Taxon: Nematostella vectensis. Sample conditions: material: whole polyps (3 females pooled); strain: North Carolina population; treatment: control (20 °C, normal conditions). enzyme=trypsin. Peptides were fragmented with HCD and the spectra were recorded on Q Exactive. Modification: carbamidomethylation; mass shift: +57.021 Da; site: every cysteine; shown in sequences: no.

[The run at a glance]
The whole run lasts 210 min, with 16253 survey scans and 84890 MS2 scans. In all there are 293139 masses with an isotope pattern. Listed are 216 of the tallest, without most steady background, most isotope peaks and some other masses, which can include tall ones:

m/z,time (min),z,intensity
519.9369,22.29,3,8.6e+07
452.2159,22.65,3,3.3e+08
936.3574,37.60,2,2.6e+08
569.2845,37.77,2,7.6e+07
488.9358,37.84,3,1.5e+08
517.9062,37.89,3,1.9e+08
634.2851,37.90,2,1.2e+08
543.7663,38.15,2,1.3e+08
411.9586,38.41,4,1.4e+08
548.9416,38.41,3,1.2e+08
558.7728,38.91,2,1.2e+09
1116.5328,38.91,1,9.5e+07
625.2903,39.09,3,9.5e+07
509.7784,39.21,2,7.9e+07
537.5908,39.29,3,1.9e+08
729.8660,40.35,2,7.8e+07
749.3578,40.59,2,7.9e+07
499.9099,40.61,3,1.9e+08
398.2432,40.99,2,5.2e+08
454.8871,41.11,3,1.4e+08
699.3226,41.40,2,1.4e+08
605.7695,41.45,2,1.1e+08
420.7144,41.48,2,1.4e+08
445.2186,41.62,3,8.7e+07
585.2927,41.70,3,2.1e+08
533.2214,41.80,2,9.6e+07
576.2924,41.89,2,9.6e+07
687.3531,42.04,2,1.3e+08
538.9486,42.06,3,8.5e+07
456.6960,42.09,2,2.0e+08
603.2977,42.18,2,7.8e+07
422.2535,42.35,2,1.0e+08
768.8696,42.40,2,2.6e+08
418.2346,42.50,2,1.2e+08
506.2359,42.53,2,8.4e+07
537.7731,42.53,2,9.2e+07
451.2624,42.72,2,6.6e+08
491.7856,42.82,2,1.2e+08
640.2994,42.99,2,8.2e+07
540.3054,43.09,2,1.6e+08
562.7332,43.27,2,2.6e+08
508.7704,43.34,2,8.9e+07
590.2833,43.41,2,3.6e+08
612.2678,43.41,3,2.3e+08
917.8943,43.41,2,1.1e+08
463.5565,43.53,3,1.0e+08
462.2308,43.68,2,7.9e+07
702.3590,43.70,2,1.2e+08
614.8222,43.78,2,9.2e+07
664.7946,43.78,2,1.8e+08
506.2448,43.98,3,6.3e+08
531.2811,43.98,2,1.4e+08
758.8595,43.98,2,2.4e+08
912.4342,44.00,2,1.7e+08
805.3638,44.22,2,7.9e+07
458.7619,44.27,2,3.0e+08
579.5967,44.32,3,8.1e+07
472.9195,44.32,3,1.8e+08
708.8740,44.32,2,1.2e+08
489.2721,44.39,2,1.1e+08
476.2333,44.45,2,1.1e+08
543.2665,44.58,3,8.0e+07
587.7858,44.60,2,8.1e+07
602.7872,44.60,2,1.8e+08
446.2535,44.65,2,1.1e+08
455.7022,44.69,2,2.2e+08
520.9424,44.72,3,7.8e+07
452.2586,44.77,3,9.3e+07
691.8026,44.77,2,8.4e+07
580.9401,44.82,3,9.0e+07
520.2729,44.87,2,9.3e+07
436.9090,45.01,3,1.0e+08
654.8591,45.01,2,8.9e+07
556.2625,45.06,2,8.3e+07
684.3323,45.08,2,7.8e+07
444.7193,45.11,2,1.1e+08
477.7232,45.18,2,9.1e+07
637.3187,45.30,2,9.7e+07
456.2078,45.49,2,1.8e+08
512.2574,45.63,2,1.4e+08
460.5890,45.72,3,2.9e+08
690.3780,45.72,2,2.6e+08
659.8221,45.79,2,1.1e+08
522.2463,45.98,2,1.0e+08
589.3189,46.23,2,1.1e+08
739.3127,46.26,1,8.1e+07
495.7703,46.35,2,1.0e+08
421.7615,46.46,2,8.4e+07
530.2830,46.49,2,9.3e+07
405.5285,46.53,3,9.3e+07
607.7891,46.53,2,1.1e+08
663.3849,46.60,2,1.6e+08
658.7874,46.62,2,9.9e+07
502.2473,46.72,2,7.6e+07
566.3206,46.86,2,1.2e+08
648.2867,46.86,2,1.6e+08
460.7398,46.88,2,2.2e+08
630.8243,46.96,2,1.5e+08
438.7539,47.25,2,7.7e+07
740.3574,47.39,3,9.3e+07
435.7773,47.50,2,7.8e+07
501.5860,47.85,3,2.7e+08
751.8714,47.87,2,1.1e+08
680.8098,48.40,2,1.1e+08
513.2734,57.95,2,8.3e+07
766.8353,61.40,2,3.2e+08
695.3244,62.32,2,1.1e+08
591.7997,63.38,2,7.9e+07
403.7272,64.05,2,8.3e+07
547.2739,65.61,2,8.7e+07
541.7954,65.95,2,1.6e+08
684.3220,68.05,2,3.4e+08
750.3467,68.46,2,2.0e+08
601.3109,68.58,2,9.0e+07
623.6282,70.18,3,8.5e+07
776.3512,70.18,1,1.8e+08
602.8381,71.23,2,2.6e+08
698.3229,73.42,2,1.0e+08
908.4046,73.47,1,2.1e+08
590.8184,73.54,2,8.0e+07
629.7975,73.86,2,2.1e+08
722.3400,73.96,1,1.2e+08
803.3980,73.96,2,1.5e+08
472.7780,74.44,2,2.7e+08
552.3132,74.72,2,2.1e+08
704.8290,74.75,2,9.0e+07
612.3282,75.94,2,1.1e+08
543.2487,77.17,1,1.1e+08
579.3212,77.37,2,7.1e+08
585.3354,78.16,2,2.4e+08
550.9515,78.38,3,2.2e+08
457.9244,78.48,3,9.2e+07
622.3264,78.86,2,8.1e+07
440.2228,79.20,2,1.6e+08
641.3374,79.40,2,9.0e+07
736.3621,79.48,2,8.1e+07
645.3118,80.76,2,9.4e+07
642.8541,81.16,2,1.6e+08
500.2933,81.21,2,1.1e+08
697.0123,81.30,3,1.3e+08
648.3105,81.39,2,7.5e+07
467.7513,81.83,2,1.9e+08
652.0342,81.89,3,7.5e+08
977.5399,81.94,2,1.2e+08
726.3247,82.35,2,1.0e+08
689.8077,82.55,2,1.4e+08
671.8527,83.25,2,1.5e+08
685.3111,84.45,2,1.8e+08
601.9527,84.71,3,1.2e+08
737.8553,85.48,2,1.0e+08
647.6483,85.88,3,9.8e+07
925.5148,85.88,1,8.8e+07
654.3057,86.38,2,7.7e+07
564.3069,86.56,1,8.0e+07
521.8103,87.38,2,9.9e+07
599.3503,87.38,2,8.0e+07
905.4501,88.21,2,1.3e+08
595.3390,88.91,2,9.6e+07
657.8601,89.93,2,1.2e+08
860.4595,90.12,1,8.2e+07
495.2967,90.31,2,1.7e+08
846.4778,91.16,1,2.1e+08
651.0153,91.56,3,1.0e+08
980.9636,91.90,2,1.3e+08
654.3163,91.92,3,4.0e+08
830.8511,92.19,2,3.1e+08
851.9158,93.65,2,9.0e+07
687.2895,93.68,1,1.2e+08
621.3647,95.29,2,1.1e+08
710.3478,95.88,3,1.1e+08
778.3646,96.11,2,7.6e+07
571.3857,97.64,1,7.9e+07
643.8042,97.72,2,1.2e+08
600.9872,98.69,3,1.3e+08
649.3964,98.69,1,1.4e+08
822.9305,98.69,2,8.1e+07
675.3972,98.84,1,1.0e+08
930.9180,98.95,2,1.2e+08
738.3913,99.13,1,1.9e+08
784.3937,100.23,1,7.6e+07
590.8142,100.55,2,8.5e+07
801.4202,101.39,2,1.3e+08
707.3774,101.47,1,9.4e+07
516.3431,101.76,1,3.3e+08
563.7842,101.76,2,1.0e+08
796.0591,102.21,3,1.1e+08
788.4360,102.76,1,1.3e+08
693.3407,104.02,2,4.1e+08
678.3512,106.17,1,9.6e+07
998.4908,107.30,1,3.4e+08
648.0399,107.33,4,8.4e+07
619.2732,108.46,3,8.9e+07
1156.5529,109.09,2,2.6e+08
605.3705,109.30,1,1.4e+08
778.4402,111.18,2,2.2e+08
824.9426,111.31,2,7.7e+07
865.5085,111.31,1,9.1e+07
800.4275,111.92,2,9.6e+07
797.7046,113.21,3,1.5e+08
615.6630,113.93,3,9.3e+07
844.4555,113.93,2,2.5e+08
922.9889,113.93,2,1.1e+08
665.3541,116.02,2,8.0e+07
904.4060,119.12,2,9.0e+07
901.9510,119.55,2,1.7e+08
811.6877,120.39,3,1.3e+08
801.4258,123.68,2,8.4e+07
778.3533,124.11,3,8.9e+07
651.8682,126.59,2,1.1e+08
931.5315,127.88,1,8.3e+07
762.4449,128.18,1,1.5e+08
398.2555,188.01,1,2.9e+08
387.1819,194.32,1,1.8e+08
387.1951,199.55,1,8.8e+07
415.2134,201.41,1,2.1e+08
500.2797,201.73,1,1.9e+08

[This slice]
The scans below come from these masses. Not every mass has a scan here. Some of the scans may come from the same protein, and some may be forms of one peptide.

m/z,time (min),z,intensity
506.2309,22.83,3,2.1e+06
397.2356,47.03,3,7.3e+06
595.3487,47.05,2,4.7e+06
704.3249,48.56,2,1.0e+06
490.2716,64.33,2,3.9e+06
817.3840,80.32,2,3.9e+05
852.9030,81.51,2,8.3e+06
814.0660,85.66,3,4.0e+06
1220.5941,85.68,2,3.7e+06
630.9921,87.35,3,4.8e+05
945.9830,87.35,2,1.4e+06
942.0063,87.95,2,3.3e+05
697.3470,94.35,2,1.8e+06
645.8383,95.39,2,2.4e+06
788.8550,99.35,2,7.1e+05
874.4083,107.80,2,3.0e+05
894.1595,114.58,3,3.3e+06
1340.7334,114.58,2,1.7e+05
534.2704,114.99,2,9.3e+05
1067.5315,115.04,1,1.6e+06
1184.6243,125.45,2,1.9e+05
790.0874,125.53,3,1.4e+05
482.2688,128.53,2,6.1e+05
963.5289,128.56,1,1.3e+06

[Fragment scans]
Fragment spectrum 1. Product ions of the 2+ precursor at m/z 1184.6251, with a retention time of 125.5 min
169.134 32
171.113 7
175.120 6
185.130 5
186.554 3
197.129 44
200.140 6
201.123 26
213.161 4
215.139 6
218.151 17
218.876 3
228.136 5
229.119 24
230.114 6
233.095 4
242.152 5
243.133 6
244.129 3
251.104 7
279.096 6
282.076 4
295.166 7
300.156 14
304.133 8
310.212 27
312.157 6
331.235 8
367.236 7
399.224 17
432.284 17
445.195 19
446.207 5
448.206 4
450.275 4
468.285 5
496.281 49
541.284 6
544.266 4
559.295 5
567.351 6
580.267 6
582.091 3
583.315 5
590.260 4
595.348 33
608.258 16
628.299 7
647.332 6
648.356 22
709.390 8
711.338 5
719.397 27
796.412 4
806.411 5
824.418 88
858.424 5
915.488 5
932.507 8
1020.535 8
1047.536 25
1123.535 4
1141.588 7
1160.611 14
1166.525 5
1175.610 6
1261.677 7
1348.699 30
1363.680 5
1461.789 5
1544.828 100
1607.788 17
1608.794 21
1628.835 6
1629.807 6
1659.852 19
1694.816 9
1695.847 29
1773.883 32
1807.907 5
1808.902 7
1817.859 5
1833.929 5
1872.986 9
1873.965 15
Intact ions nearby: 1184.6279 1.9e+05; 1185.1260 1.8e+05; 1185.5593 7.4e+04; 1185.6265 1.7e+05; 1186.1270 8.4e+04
First choice: PVIGEVNDPVSTIDNVASETLAK
Confidence in the match: confident
From: Perilipin (NEMVEDRAFT_v1g237612, A7SZB9)
Fragment assignments: 169.134: a2+ | 171.113: int. IG | 185.130: int. LA | 197.129: b2+ | 200.140: y2-H2O+ | 201.123: y2-NH3+ | 213.161: int. VI | 215.139: int. TI | 218.151: y2+ | 229.119: int. EV | 300.156: int. IGE | 310.212: b3+ | 312.157: int. DPV | 331.235: y3+ | 367.236: b4+ | 399.224: int. VIGE | 432.284: y4+ | 468.285: a5+ | 496.281: b5+ | 567.351: a6+ | 595.348: b6+ | 648.356: y6+ | 709.390: b7+ | 719.397: y7+ | 806.411: b8-H2O+ | 824.418: b8+ | 915.488: y9-NH3+ | 932.507: y9+ | 1020.535: b10+ | 1047.536: y10+ | 1160.611: y11+ | 1175.610: p-H2O++ | 1261.677: y12+ | 1348.699: y13+ | 1544.828: y15+ | 1659.852: y16+ | 1773.883: y17+ | 1807.907: b18+ | 1808.902: b18+ isotope

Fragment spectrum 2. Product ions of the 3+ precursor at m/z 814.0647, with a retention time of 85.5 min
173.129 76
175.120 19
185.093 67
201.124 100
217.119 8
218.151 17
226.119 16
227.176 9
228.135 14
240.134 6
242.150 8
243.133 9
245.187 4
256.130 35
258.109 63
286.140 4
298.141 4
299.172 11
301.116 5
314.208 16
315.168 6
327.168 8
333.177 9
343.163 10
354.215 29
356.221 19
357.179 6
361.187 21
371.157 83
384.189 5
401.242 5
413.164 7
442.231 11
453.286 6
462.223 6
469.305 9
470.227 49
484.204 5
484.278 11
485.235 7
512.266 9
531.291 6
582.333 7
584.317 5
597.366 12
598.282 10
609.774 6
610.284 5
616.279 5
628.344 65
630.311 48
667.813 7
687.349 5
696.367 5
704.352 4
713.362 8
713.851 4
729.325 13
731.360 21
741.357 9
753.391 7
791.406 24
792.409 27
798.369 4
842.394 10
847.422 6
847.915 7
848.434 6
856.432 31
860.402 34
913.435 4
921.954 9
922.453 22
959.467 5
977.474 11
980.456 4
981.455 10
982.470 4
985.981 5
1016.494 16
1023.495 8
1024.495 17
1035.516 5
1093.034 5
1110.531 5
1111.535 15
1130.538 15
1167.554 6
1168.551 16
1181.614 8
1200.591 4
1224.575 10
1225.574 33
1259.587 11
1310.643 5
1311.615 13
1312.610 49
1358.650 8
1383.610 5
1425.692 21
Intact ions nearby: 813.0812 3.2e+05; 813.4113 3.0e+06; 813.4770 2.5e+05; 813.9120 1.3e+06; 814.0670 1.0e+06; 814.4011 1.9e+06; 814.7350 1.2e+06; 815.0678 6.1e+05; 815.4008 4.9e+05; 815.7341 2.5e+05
First choice: [Acetyl]-AAADVQMPQKVENGVETPAEDAK
Confidence in the match: confident
From: Perilipin (NEMVEDRAFT_v1g237612, A7SZB9)
Fragment assignments: 185.093: b2+ | 201.124: y2-NH3+ | 218.151: y2+ | 226.119: int. PQ | 228.135: a3+ | 256.130: b3+ | 258.109: int. AAD | 286.140: int. ADV | 298.141: int. PAE | 301.116: int. ENG | 315.168: y3-H2O+ | 333.177: y3+ | 343.163: a4+ | 354.215: int. PQK | 357.179: y7-H2O++ | 371.157: b4+ | 442.231: a5+ | 453.286: int. PQKV | 462.223: y4+ | 470.227: b5+ | 484.204: int. PAEDA | 598.282: b6+ | 630.311: y6+ | 696.367: int. PQKVEN | 729.325: b7+ | 731.360: y7+ | 741.357: b14++ | 842.394: y8-H2O+ | 847.422: y16-H2O++ | 847.915: y16-NH3++ | 856.432: y16++ | 860.402: y8+ | 913.435: y17-NH3++ | 921.954: y17++ | 959.467: y9+ | 977.474: y18-NH3++ | 985.981: y18++ | 1016.494: y10+ | 1035.516: y19++ | 1093.034: y20++ | 1130.538: y11+ | 1181.614: b11+ | 1259.587: y12+ | 1310.643: b12+ | 1358.650: y13+

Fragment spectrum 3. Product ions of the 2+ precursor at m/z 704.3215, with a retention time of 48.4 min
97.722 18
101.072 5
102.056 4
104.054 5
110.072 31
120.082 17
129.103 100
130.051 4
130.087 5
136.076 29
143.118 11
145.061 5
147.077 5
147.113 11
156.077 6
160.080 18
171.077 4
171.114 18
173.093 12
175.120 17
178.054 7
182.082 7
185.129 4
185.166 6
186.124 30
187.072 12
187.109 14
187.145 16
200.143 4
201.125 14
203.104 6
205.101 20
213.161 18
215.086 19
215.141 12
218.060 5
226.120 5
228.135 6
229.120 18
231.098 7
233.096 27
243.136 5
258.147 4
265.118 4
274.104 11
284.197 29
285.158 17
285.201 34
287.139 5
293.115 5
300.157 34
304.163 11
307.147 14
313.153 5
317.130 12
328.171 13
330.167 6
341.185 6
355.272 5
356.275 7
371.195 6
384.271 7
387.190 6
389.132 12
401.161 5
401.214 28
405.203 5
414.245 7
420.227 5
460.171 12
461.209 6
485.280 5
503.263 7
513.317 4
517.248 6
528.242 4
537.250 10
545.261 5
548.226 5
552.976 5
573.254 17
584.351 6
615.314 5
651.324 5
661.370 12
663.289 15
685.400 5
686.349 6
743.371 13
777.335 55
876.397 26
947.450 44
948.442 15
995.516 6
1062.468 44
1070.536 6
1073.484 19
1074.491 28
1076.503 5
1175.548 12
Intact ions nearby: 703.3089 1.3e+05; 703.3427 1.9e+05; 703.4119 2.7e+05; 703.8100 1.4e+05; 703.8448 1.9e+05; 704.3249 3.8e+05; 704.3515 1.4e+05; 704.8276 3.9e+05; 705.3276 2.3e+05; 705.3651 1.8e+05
First choice: MTIDAVNCAQER
Confidence in the match: probable
From: Perilipin (NEMVEDRAFT_v1g237612, A7SZB9)
Fragment assignments: 101.072: imm Q | 102.056: imm E | 104.054: imm M | 175.120: y1+ | 205.101: a2+ | 215.086: b2-H2O+ | 233.096: b2+ | 285.158: int. AVN | 287.139: y2-NH3+ | 300.157: int. IDA | 304.163: y2+ | 328.171: b3-H2O+ | 330.167: int. TID | 461.209: b4+ | 503.263: y4+ | 663.289: y5+ | 777.335: y6+ | 876.397: y7+ | 1062.468: y9+ | 1175.548: y10+

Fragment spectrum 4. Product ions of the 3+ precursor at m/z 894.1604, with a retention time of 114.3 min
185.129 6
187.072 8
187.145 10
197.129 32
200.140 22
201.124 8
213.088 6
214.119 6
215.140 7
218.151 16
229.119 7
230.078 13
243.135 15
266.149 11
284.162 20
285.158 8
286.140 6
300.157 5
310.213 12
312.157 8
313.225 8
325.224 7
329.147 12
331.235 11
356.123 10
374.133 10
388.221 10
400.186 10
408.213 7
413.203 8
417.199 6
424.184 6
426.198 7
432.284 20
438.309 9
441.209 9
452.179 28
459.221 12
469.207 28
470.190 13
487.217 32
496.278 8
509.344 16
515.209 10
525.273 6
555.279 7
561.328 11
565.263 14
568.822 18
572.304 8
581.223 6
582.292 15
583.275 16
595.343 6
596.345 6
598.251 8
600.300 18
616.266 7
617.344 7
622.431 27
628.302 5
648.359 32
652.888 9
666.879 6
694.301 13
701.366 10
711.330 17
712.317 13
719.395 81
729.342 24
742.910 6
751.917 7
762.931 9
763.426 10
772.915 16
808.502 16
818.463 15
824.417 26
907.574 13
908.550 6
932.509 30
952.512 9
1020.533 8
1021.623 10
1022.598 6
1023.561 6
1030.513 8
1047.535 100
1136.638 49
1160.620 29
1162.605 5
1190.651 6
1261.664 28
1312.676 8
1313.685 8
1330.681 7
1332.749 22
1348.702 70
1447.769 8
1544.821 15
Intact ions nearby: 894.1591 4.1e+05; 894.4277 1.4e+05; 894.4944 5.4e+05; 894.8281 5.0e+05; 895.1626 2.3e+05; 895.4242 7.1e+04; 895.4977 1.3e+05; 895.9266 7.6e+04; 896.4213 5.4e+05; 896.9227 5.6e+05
Relative to scan 1, this peptide measures about 312.22 Da heavier. Recurring here: that scan's y6+, y7+, y9+, y10+, y11+, y12+, y13+ and y15+. Moved by the same mass: scan 1's b2+ to 509.344 (b5+ here), b3+ to 622.431 (b6+ here), b5+ to 808.502 (b8+ here), b8+ to 1136.638 (b11+ here), b10+ to 1332.749 (b13+ here).
First choice: LAKPVIGEVNDPVSTIDNVASETLAK
Confidence in the match: confident
From: Perilipin (NEMVEDRAFT_v1g237612, A7SZB9)
Fragment assignments: 185.129: b2+ | 187.072: int. GE | 187.145: int. TI-CO | 197.129: b4-NH3++ | 200.140: y2-H2O+ | 201.124: y2-NH3+ | 213.088: int. DP | 214.119: int. VN | 215.140: int. TI | 218.151: y2+ | 229.119: int. EV | 230.078: int. ND | 266.149: int. PVS-H2O | 284.162: int. PVS | 285.158: int. NVA | 286.140: int. GEV | 300.157: int. IGE | 310.213: int. PVI | 312.157: int. DPV | 313.225: b3+ | 325.224: int. KPV | 329.147: int. VND | 331.235: y3+ | 400.186: int. GEVN | 417.199: int. STID | 426.198: int. VNDP | 432.284: y4+ | 438.309: int. KPVI | 496.278: int. PVIGE | 509.344: b5+ | 561.328: y5+ | 568.822: b11++ | 572.304: y11-NH3++ | 617.344: b12++ | 622.431: b6+ | 648.359: y6+ | 666.879: b13++ | 719.395: y7+ | 751.917: b15-H2O++ | 772.915: y15++ | 808.502: b8+ | 818.463: y8+ | 932.509: y9+ | 1030.513: y10-NH3+ | 1047.535: y10+ | 1136.638: b11+ | 1160.620: y11+ | 1261.664: y12+ | 1330.681: y13-H2O+ | 1332.749: b13+ | 1348.702: y13+ | 1447.769: y14+ | 1544.821: y15+

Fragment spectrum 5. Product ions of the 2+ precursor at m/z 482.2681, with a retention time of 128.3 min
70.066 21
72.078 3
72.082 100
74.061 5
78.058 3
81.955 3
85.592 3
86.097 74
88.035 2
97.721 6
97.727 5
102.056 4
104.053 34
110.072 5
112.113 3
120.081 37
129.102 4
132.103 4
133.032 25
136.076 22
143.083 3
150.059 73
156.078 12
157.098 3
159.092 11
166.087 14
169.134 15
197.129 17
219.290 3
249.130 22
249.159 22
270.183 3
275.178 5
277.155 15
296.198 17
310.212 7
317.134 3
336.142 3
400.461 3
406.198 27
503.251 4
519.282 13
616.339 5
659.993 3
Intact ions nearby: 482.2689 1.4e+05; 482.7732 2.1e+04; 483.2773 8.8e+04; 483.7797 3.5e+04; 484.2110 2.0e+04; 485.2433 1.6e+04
First choice: LYELPVVM
Confidence in the match: confident
From: Perilipin (NEMVEDRAFT_v1g237612, A7SZB9)
Fragment assignments: 70.066: imm P | 72.082: imm V | 86.097: imm L/I | 102.056: imm E | 104.053: imm M | 136.076: imm Y | 150.059: y1+ | 169.134: int. PV-CO | 197.129: int. PV | 249.130: y2+ | 249.159: a2+ | 277.155: b2+ | 296.198: int. PVV | 310.212: int. LPV | 406.198: b3+ | 503.251: int. YELP | 519.282: b4+ | 616.339: b5+

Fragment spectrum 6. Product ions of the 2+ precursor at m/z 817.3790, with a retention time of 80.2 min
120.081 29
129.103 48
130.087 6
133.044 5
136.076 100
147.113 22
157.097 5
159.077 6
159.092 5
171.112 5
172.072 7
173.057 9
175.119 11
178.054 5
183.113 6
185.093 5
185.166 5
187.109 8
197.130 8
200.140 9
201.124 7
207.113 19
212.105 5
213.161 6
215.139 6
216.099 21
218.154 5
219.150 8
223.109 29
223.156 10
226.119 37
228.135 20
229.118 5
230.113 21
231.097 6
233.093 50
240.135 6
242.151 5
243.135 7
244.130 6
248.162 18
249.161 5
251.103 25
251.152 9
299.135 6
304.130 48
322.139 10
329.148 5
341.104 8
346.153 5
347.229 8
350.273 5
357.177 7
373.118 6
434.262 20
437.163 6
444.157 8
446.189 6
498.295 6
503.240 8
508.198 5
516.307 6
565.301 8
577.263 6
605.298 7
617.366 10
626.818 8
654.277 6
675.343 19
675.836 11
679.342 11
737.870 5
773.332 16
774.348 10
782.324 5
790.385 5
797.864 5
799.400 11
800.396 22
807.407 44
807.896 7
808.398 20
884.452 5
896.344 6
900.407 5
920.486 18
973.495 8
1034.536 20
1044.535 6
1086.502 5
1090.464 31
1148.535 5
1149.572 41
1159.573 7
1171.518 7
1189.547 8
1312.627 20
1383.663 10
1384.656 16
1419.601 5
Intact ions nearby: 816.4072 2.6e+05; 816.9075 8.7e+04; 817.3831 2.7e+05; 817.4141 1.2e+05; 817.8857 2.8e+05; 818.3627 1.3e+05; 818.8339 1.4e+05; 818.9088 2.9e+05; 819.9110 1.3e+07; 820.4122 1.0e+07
First choice: YSAYDNIQNMSVTK
Confidence in the match: probable
From: Perilipin (NEMVEDRAFT_v1g237612, A7SZB9)
Fragment assignments: 129.103: y1-H2O+ | 130.087: y1-NH3+ | 136.076: imm Y | 147.113: y1+ | 159.077: int. SA | 183.113: int. VT-H2O | 187.109: int. SV | 200.140: int. NI-CO | 201.124: int. VT | 223.109: a2+ | 228.135: int. NI | 233.093: b2-H2O+ | 242.151: int. IQ | 248.162: y2+ | 251.103: b2+ | 304.130: b3-H2O+ | 322.139: b3+ | 347.229: y3+ | 434.262: y4+ | 565.301: y5+ | 679.342: y6+ | 790.385: y7-NH3+ | 807.407: y7+ | 920.486: y8+ | 1034.536: y9+ | 1149.572: y10+ | 1312.627: y11+ | 1383.663: y12+

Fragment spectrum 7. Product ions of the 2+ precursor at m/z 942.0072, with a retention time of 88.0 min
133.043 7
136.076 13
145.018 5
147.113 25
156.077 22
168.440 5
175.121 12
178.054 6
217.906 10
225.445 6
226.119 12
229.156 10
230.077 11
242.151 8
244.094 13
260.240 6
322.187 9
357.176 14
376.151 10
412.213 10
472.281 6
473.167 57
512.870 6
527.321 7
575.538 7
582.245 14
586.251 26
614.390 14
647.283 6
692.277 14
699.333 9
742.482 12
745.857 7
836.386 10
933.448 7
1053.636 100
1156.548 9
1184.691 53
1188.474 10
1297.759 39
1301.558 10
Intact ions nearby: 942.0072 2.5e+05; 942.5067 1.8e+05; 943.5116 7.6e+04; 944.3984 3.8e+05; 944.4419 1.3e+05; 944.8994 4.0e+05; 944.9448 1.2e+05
First choice: NDNEILMPVDKPSGIIK
Confidence in the match: confident
From: Uricase (NEMVEDRAFT_v1g175574, A7SYI1)
Fragment assignments: 147.113: y1+ | 230.077: b2+ | 244.094: int. NE | 357.176: int. NEI | 473.167: b4+ | 527.321: y10++ | 586.251: b5+ | 614.390: y6+ | 699.333: b6+ | 742.482: y7+ | 1053.636: y10+ | 1184.691: y11+ | 1297.759: y12+

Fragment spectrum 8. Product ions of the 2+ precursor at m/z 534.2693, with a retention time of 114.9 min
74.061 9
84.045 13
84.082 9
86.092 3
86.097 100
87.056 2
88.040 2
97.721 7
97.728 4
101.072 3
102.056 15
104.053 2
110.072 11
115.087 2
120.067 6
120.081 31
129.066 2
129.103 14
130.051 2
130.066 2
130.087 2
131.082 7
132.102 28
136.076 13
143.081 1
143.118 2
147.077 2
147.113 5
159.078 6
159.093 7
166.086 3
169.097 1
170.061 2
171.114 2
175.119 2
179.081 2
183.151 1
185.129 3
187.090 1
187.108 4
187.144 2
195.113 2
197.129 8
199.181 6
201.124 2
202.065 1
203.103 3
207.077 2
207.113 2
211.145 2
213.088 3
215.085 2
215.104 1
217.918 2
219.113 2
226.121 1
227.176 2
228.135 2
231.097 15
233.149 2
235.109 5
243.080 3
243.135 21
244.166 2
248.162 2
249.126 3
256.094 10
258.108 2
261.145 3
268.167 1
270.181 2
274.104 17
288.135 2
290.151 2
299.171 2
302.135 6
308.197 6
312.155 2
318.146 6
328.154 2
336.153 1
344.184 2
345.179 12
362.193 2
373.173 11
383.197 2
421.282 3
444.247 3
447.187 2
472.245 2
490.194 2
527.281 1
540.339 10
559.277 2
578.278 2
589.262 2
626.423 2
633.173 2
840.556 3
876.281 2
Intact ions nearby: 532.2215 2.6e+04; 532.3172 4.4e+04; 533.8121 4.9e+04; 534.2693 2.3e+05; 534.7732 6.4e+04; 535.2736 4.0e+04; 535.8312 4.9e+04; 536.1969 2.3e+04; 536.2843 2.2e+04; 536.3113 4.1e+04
First choice: ASDVVSFTEL
Confidence in the match: confident
From: Perilipin (NEMVEDRAFT_v1g237612, A7SZB9)
Fragment assignments: 74.061: imm T | 84.045: imm E-H2O | 86.097: imm L/I | 88.040: imm D | 102.056: imm E | 120.081: imm F | 131.082: a2+ | 132.102: y1+ | 159.078: b2+ | 169.097: int. VS-H2O | 187.108: int. VS | 203.103: int. TE-CO | 207.113: int. SF-CO | 213.088: int. TE-H2O | 215.104: int. DV | 231.097: int. TE | 235.109: int. SF | 243.135: y2-H2O+ | 249.126: int. FT | 256.094: b3-H2O+ | 261.145: y2+ | 274.104: b3+ | 302.135: int. SDV | 344.184: y3-H2O+ | 345.179: a4+ | 362.193: y3+ | 373.173: b4+ | 444.247: a5+ | 472.245: b5+ | 559.277: b6+ | 578.278: y5-H2O+

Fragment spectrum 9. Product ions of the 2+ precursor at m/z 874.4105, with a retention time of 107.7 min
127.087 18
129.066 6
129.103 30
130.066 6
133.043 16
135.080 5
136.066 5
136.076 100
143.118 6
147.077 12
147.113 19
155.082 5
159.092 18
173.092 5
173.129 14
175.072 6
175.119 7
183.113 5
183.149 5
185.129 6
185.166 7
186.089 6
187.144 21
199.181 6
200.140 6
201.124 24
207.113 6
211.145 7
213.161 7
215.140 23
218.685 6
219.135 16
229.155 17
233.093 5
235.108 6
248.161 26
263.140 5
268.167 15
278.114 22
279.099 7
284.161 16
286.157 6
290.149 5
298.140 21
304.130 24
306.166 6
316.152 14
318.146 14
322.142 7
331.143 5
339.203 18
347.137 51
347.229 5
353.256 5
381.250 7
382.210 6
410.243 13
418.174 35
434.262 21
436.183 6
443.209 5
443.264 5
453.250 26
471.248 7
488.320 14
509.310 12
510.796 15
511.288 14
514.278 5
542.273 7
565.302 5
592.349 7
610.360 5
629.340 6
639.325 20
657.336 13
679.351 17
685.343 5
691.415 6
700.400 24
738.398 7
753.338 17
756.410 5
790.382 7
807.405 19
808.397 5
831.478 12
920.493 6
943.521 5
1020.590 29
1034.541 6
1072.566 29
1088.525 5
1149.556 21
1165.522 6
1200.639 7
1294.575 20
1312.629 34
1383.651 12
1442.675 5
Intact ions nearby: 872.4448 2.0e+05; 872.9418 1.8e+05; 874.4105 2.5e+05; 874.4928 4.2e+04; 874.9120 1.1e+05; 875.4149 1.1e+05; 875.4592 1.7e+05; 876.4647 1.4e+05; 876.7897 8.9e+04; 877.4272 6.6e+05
Relative to scan 6, the neutral mass is about 114.06 Da heavier. Recurring here: that scan's y5+, y6+, y7+, y8+, y9+, y10+, y11+ and y12+.
First choice: [Carbamyl]-AYSAYDNIQNMSVTK
Confidence in the match: probable
From: Perilipin (NEMVEDRAFT_v1g237612, A7SZB9)
Fragment assignments: 129.103: y1-H2O+ | 136.076: imm Y | 147.113: y1+ | 248.161: y2+ | 278.114: b2+ | 304.130: int. YSA-H2O | 318.146: int. MSV | 322.142: int. YSA | 347.137: b3-H2O+ | 347.229: y3+ | 418.174: b4-H2O+ | 434.262: y4+ | 436.183: b4+ | 565.302: y5+ | 679.351: y6+ | 790.382: y7-NH3+ | 807.405: y7+ | 920.493: y8+ | 1034.541: y9+ | 1149.556: y10+ | 1312.629: y11+ | 1383.651: y12+

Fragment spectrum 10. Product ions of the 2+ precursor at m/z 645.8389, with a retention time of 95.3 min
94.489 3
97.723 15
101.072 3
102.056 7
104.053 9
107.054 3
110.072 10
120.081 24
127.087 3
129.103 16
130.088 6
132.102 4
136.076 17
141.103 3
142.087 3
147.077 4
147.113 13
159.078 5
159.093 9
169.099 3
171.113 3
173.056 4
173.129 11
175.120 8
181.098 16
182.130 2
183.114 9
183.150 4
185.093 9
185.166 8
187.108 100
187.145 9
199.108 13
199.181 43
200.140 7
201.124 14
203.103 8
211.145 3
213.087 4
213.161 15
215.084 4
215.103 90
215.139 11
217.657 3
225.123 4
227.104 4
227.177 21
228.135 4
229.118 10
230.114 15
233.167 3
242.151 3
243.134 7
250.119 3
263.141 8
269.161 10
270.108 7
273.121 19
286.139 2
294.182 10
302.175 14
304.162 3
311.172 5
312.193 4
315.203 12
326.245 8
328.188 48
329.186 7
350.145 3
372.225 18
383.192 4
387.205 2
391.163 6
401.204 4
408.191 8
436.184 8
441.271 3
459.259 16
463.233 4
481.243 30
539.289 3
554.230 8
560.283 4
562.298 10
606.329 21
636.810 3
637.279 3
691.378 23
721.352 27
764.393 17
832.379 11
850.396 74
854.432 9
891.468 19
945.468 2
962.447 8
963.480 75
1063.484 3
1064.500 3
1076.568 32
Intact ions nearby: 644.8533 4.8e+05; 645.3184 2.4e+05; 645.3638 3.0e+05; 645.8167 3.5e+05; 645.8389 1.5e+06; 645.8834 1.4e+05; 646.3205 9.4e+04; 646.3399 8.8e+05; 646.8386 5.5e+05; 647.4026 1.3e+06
First choice: DVIIEDFSGPAK
Confidence in the match: confident
From: Uricase (NEMVEDRAFT_v1g175574, A7SYI1)
Fragment assignments: 102.056: imm E | 120.081: imm F | 129.103: y1-H2O+ | 130.088: y1-NH3+ | 141.103: int. PA-CO | 147.113: y1+ | 169.099: int. PA | 185.166: int. VI-CO | 187.108: a2+ | 199.181: int. II-CO | 200.140: y2-H2O+ | 201.124: y2-NH3+ | 213.161: int. VI | 215.103: b2+ | 215.139: int. IE-CO | 225.123: int. IE-H2O | 227.177: int. II | 243.134: int. IE | 315.203: y3+ | 326.245: int. VII | 328.188: b3+ | 372.225: y4+ | 441.271: b4+ | 459.259: y5+ | 606.329: y6+ | 721.352: y7+ | 832.379: y8-H2O+ | 850.396: y8+ | 945.468: y9-H2O+ | 963.480: y9+ | 1076.568: y10+

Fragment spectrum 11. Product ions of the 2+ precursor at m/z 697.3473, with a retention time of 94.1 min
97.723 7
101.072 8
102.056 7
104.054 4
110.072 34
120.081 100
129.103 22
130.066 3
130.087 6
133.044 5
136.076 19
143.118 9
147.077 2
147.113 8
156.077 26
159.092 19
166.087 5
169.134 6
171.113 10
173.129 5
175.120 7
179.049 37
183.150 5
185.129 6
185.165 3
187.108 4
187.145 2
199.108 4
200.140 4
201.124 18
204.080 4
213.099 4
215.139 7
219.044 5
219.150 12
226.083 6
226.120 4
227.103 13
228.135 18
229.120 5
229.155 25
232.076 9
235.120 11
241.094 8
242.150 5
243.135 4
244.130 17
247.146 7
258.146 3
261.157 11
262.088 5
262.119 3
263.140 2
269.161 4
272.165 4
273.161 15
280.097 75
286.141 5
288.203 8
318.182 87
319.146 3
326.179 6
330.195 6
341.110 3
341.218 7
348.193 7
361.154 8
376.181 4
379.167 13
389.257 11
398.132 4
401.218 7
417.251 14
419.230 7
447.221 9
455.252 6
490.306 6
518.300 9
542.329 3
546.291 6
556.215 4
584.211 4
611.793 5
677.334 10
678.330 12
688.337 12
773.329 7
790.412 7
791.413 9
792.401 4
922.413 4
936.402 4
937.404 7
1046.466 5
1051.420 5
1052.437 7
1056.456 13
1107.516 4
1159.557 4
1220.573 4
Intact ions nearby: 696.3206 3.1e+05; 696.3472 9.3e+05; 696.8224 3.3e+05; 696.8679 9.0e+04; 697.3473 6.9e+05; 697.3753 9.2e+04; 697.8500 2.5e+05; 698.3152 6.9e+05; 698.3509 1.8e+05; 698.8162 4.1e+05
First choice: HPLDSIEEFGLH
Confidence in the match: possible
From: Uricase (NEMVEDRAFT_v1g175574, A7SYI1), if the peptide is right
Fragment assignments: 102.056: imm E | 110.072: imm H | 120.081: imm F | 156.077: y1+ | 235.120: b2+ | 269.161: y2+ | 318.182: int. FGL | 326.179: y3+ | 330.195: b3-H2O+ | 447.221: int. EFGL | 688.337: p-H2O++ | 792.401: b7+ | 1046.466: y9+ | 1107.516: b10-H2O+ | 1159.557: y10+ | 1220.573: b11-H2O+

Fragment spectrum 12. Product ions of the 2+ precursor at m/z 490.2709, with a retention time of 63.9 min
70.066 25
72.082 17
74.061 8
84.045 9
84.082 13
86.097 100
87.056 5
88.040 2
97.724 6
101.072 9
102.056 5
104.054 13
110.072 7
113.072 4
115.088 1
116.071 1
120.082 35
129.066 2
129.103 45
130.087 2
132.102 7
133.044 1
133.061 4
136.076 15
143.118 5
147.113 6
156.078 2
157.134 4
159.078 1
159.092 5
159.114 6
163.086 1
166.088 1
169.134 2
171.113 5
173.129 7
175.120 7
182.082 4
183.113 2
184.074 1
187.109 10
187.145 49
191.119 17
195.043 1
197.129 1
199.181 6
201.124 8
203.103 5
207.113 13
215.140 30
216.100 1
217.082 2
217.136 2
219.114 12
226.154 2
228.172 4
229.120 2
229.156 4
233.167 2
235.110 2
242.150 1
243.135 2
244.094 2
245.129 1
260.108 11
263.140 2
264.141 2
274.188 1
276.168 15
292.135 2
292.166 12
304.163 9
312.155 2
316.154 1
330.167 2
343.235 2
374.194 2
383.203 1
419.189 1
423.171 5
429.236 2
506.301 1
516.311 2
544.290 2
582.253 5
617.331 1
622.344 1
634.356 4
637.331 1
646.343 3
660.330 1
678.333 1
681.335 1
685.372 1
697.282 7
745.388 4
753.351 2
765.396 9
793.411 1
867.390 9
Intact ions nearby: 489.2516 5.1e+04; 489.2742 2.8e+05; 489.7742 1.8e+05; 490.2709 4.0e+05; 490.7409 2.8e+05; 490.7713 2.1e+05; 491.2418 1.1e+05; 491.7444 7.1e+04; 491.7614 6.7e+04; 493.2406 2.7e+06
First choice: TLMQYKPV
Confidence in the match: likely
From: Perilipin (NEMVEDRAFT_v1g237612, A7SZB9), if the peptide is right
Fragment assignments: 70.066: imm P | 72.082: imm V | 74.061: a1+ | 84.045: imm Q-NH3 | 84.082: imm K-NH3 | 86.097: imm L/I | 101.072: imm Q | 104.054: imm M | 136.076: imm Y | 187.145: a2+ | 197.129: b2-H2O+ | 215.140: b2+ | 343.235: y3+ | 374.194: b6-H2O++ | 383.203: b6++ | 423.171: int. MQY | 506.301: y4+ | 617.331: y5-NH3+ | 634.356: y5+ | 765.396: b6+

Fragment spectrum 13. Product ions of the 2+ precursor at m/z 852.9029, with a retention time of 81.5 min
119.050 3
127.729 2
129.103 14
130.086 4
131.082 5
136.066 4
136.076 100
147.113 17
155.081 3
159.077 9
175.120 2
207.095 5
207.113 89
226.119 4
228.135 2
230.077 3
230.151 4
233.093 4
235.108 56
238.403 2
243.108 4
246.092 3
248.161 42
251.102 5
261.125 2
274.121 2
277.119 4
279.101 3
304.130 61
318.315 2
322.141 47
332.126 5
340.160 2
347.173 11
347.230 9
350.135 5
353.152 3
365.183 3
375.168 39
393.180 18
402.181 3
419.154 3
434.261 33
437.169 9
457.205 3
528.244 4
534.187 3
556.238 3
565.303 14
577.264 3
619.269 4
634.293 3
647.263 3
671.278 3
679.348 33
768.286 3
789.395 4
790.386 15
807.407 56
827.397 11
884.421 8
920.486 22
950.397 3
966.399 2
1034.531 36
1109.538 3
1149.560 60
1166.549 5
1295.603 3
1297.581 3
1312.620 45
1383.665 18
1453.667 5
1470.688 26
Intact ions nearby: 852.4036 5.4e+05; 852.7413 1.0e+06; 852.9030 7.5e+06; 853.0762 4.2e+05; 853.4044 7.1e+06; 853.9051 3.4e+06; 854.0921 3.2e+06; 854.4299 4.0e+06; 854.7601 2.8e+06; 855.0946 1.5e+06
Relative to scan 9, this peptide measures about 43.02 Da lighter. The peaks in common include that scan's y5+, y6+, y7+, y8+, y9+, y10+, y11+ and y12+.
First choice: AYSAYDNIQNMSVTK
Confidence in the match: confident
From: Perilipin (NEMVEDRAFT_v1g237612, A7SZB9)
Fragment assignments: 129.103: y1-H2O+ | 130.086: y1-NH3+ | 131.082: int. SA-CO | 136.076: imm Y | 147.113: y1+ | 159.077: int. SA | 207.113: a2+ | 228.135: int. NI | 230.077: int. DN | 230.151: y2-H2O+ | 233.093: int. YS-H2O | 235.108: b2+ | 243.108: int. QN | 246.092: int. NM | 248.161: y2+ | 251.102: int. YS | 279.101: int. YD | 304.130: b3-H2O+ | 322.141: b3+ | 347.230: y3+ | 350.135: int. AYD | 365.183: a4+ | 375.168: b4-H2O+ | 393.180: b4+ | 434.261: y4+ | 437.169: int. SAYD | 528.244: a5+ | 556.238: b5+ | 565.303: y5+ | 671.278: b6+ | 679.348: y6+ | 768.286: b7-NH3+ | 789.395: y7-H2O+ | 790.386: y7-NH3+ | 807.407: y7+ | 920.486: y8+ | 1034.531: y9+ | 1149.560: y10+ | 1295.603: y11-NH3+ | 1312.620: y11+ | 1383.665: y12+ | 1453.667: y13-NH3+ | 1470.688: y13+

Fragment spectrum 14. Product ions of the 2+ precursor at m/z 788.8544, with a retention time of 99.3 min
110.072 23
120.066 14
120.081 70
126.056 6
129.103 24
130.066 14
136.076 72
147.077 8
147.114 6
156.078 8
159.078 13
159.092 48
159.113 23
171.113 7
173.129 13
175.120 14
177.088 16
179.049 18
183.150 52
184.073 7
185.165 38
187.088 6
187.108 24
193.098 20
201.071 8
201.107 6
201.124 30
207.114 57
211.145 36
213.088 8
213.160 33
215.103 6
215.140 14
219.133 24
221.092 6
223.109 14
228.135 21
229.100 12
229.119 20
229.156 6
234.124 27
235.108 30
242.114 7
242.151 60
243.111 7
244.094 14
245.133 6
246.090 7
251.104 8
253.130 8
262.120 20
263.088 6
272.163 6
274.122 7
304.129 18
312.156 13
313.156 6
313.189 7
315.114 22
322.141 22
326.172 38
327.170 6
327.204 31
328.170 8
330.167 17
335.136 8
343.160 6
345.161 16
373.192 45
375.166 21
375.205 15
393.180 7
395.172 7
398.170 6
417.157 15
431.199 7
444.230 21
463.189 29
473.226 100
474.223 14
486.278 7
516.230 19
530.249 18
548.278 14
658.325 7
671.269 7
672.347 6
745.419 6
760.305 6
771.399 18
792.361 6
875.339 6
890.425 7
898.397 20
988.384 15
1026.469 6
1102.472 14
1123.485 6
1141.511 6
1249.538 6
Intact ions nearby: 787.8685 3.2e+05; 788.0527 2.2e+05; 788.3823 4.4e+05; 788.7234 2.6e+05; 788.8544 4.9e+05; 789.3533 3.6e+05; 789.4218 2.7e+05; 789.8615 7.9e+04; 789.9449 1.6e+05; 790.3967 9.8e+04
Relative to scan 13, this peptide measures about 128.10 Da lighter. Shared peaks include that scan's b2+, b3+, b4+ and b6+. Shifted by that mass: scan 13's y2+ to 120.066 (y1+ here), y3+ to 219.133 (y2+ here).
First choice: AYSAYDNIQNMSVT
Confidence in the match: probable
From: Perilipin (NEMVEDRAFT_v1g237612, A7SZB9)
Fragment assignments: 120.066: y1+ | 136.076: imm Y | 201.124: y2-H2O+ | 207.114: a2+ | 219.133: y2+ | 235.108: b2+ | 304.129: b3-H2O+ | 322.141: b3+ | 375.166: b4-H2O+ | 393.180: b4+ | 671.269: b6+ | 898.397: b8+ | 1026.469: b9+ | 1123.485: b10-NH3+

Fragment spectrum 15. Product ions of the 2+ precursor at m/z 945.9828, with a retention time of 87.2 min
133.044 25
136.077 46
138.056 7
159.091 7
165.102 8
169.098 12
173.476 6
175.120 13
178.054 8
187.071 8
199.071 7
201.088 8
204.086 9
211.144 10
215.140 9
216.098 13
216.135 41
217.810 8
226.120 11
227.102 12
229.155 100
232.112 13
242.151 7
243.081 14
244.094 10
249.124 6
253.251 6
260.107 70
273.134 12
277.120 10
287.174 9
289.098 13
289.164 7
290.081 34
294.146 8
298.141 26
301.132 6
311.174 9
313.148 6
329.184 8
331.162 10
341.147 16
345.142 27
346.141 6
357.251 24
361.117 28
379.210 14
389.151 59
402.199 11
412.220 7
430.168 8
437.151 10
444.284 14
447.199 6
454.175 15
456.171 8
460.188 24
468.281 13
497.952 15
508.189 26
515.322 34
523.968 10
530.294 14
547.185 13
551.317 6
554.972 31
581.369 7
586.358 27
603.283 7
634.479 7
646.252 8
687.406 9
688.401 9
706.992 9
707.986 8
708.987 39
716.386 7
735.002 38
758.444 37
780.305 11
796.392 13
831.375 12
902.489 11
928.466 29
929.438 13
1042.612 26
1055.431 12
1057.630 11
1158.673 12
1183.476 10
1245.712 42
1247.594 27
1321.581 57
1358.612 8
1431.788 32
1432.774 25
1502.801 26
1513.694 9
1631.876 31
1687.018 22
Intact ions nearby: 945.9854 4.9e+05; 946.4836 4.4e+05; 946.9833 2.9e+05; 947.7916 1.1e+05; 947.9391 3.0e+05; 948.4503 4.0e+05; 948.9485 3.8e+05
First choice: VCEAGESTLSVATAASKPL
Confidence in the match: confident
From: Perilipin (NEMVEDRAFT_v1g237612, A7SZB9)
Fragment assignments: 133.044: imm C(cam) | 211.144: y2-H2O+ | 229.155: y2+ | 232.112: a2+ | 260.107: b2+ | 287.174: int. ASK | 331.162: int. TAAS | 345.142: int. AGES | 357.251: y3+ | 361.117: int. CEA | 389.151: b3+ | 444.284: y4+ | 460.188: b4+ | 515.322: y5+ | 586.358: y6+ | 646.252: b6+ | 687.406: y7+ | 716.386: y15++ | 758.444: y8+ | 1057.630: y11+ | 1158.673: y12+ | 1245.712: y13+ | 1502.801: y16+

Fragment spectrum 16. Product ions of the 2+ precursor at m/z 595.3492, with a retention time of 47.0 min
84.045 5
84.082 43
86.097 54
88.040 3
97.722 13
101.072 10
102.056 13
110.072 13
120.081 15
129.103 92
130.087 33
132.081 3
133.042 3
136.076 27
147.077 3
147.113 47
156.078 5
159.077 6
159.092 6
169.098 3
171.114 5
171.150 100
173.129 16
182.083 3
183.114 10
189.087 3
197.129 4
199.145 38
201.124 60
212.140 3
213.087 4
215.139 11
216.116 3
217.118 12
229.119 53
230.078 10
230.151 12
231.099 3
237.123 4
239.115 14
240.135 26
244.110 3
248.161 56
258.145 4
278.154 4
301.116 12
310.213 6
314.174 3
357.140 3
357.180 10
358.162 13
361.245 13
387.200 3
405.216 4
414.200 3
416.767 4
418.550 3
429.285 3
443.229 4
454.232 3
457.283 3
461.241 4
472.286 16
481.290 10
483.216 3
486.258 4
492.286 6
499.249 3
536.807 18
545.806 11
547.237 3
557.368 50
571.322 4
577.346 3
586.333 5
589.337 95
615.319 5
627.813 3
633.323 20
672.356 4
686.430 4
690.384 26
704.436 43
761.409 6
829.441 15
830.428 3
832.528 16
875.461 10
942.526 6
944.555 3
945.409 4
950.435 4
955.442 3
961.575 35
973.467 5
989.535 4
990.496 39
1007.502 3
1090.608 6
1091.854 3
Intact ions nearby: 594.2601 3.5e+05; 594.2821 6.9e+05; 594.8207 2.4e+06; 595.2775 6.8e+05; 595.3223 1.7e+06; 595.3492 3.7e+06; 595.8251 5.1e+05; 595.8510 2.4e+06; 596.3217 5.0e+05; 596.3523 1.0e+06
First choice: VEEKFPVITK
Confidence in the match: confident
From: Perilipin (NEMVEDRAFT_v1g237612, A7SZB9)
Fragment assignments: 84.045: imm E-H2O | 84.082: imm K-NH3 | 86.097: imm L/I | 102.056: imm E | 120.081: imm F | 129.103: y1-H2O+ | 130.087: y1-NH3+ | 147.113: y1+ | 197.129: int. PV | 201.124: a2+ | 215.139: int. IT | 229.119: b2+ | 230.151: y2-H2O+ | 240.135: int. EK-H2O | 248.161: y2+ | 258.145: int. EK | 310.213: int. PVI | 357.180: b6-NH3++ | 358.162: b3+ | 361.245: y3+ | 387.200: int. EKF-H2O | 405.216: int. EKF | 416.767: y7++ | 457.283: int. FPVI | 472.286: y8-H2O++ | 481.290: y8++ | 486.258: b4+ | 536.807: y9-H2O++ | 545.806: y9++ | 557.368: y5+ | 586.333: p-H2O++ | 615.319: b5-H2O+ | 633.323: b5+ | 686.430: y6-H2O+ | 704.436: y6+ | 829.441: b7+ | 832.528: y7+ | 942.526: b8+ | 944.555: y8-NH3+ | 961.575: y8+ | 1090.608: y9+

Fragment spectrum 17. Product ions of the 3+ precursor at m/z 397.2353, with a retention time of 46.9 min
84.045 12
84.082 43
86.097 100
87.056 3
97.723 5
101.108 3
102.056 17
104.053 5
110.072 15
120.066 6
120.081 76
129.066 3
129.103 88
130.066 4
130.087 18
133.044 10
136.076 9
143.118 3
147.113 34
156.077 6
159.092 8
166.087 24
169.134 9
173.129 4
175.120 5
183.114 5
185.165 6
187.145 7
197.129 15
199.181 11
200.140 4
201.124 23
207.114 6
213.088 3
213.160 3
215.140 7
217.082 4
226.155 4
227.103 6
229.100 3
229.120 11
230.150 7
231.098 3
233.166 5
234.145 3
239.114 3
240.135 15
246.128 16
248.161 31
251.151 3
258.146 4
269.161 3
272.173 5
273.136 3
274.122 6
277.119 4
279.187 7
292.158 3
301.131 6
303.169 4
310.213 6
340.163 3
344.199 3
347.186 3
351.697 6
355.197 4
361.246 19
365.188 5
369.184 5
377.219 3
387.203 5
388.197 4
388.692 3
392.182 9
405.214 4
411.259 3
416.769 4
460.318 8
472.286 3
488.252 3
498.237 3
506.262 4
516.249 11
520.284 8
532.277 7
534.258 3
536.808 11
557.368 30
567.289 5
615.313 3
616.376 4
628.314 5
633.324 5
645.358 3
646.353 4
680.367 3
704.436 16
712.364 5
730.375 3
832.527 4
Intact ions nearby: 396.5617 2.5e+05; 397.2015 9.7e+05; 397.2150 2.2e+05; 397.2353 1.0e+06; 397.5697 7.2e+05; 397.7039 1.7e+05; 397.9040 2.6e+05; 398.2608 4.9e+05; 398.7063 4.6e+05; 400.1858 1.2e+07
The same neutral mass as scan 16, at another charge and at about the same time. Recurring here: scan 16's b5+, y1+, y2+, y3+, y5+, y6+, y7+ and y7++.
First choice: VEEKFPVITK
Confidence in the match: confident
From: Perilipin (NEMVEDRAFT_v1g237612, A7SZB9)
Fragment assignments: 84.045: imm E-H2O | 84.082: imm K-NH3 | 86.097: imm L/I | 101.108: imm K | 102.056: imm E | 120.081: imm F | 129.103: y1-H2O+ | 130.087: y1-NH3+ | 147.113: y1+ | 169.134: int. PV-CO | 185.165: int. VI-CO | 187.145: int. IT-CO | 197.129: int. PV | 201.124: a2+ | 213.160: int. VI | 215.140: int. IT | 229.120: b2+ | 230.150: y2-H2O+ | 240.135: int. EK-H2O | 248.161: y2+ | 258.146: int. EK | 279.187: y5++ | 310.213: int. PVI | 344.199: int. FPV | 361.246: y3+ | 387.203: int. EKF-H2O | 405.214: int. EKF | 411.259: int. PVIT | 416.769: y7++ | 460.318: y4+ | 472.286: y8-H2O++ | 534.258: int. EEKF | 536.808: y9-H2O++ | 557.368: y5+ | 615.313: b5-H2O+ | 633.324: b5+ | 704.436: y6+ | 712.364: b6-H2O+ | 730.375: b6+ | 832.527: y7+

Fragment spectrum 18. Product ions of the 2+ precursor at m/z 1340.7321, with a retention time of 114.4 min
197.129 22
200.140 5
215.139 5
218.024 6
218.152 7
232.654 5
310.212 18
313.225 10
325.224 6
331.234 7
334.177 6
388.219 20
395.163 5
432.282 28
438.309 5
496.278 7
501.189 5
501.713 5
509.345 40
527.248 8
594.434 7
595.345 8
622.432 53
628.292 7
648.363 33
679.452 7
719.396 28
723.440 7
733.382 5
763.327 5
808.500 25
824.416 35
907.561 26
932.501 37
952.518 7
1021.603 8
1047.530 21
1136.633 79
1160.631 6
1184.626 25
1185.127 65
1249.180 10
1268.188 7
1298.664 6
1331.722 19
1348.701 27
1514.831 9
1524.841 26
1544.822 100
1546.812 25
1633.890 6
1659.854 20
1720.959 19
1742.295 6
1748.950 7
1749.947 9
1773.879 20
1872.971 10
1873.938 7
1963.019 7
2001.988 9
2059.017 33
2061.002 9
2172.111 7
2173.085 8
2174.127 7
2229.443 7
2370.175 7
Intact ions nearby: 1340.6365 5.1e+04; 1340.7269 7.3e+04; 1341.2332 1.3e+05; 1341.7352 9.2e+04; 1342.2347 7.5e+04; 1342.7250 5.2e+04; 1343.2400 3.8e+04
The same neutral mass as scan 4, in a different charge state and at about the same time. Recurring here: that scan's y4+, y6+, y7+, y9+, y10+, y11+, y13+ and y15+.
First choice: LAKPVIGEVNDPVSTIDNVASETLAK
Confidence in the match: confident
From: Perilipin (NEMVEDRAFT_v1g237612, A7SZB9)
Fragment assignments: 197.129: int. PV | 200.140: y2-H2O+ | 215.139: int. TI | 218.152: y2+ | 310.212: int. PVI | 313.225: b3+ | 325.224: int. KPV | 331.234: y3+ | 432.282: y4+ | 438.309: int. KPVI | 496.278: int. PVIGE | 509.345: b5+ | 594.434: a6+ | 595.345: int. PVIGEV | 622.432: b6+ | 648.363: y6+ | 679.452: b7+ | 719.396: y7+ | 808.500: b8+ | 907.561: b9+ | 932.501: y9+ | 1021.603: b10+ | 1047.530: y10+ | 1136.633: b11+ | 1160.631: y11+ | 1184.626: y23++ | 1185.127: y23++ isotope | 1331.722: p-H2O++ | 1348.701: y13+ | 1544.822: y15+ | 1633.890: b16+ | 1659.854: y16+ | 1720.959: a17+ | 1748.950: b17+ | 1749.947: b17+ isotope | 1773.879: y17+ | 1872.971: y18+ | 2001.988: y19+ | 2059.017: y20+ | 2172.111: y21+

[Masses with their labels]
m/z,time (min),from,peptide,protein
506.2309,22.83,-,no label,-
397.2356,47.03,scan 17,VEEKFPVITK,Perilipin (A7SZB9)
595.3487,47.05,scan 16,VEEKFPVITK,Perilipin (A7SZB9)
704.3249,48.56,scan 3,MTIDAVNCAQER,Perilipin (A7SZB9)
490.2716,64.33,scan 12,TLMQYKPV (uncertain),"Perilipin (A7SZB9), if the peptide is right"
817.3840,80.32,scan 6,YSAYDNIQNMSVTK,Perilipin (A7SZB9)
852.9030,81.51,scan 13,AYSAYDNIQNMSVTK,Perilipin (A7SZB9)
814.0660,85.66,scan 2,[Acetyl]-AAADVQMPQKVENGVETPAEDAK,Perilipin (A7SZB9)
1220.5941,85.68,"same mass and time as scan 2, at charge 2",[Acetyl]-AAADVQMPQKVENGVETPAEDAK,Perilipin (A7SZB9)
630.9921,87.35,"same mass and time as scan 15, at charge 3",VCEAGESTLSVATAASKPL,Perilipin (A7SZB9)
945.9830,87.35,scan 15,VCEAGESTLSVATAASKPL,Perilipin (A7SZB9)
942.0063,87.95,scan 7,NDNEILMPVDKPSGIIK,Uricase (A7SYI1)
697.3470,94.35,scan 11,HPLDSIEEFGLH (only a guess),"Uricase (A7SYI1), if the peptide is right"
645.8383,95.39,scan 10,DVIIEDFSGPAK,Uricase (A7SYI1)
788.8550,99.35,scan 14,AYSAYDNIQNMSVT,Perilipin (A7SZB9)
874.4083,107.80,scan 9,[Carbamyl]-AYSAYDNIQNMSVTK,Perilipin (A7SZB9)
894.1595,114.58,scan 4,LAKPVIGEVNDPVSTIDNVASETLAK,Perilipin (A7SZB9)
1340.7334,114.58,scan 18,LAKPVIGEVNDPVSTIDNVASETLAK,Perilipin (A7SZB9)
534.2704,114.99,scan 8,ASDVVSFTEL,Perilipin (A7SZB9)
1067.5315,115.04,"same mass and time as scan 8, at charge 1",ASDVVSFTEL,Perilipin (A7SZB9)
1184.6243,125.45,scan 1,PVIGEVNDPVSTIDNVASETLAK,Perilipin (A7SZB9)
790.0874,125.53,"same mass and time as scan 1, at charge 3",PVIGEVNDPVSTIDNVASETLAK,Perilipin (A7SZB9)
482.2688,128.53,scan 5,LYELPVVM,Perilipin (A7SZB9)
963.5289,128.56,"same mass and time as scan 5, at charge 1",LYELPVVM,Perilipin (A7SZB9)

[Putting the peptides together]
- Scans 1, 2, 3, 4, 5, 6, 8, 9, 13, 14, 15, 16, 17 and 18: 11 peptides of Perilipin (NEMVEDRAFT_v1g237612, A7SZB9). These scans cover residues 2-24, 30-37, 60-78, 89-124, 141-155, 161-170 and 227-238 of its 369 residues. Scan 12 may belong here too.
- Scans 7 and 10: 2 peptides of Uricase (NEMVEDRAFT_v1g175574, A7SYI1). These scans cover residues 209-220 and 270-286 of its 297 residues. Scan 11 may belong here too.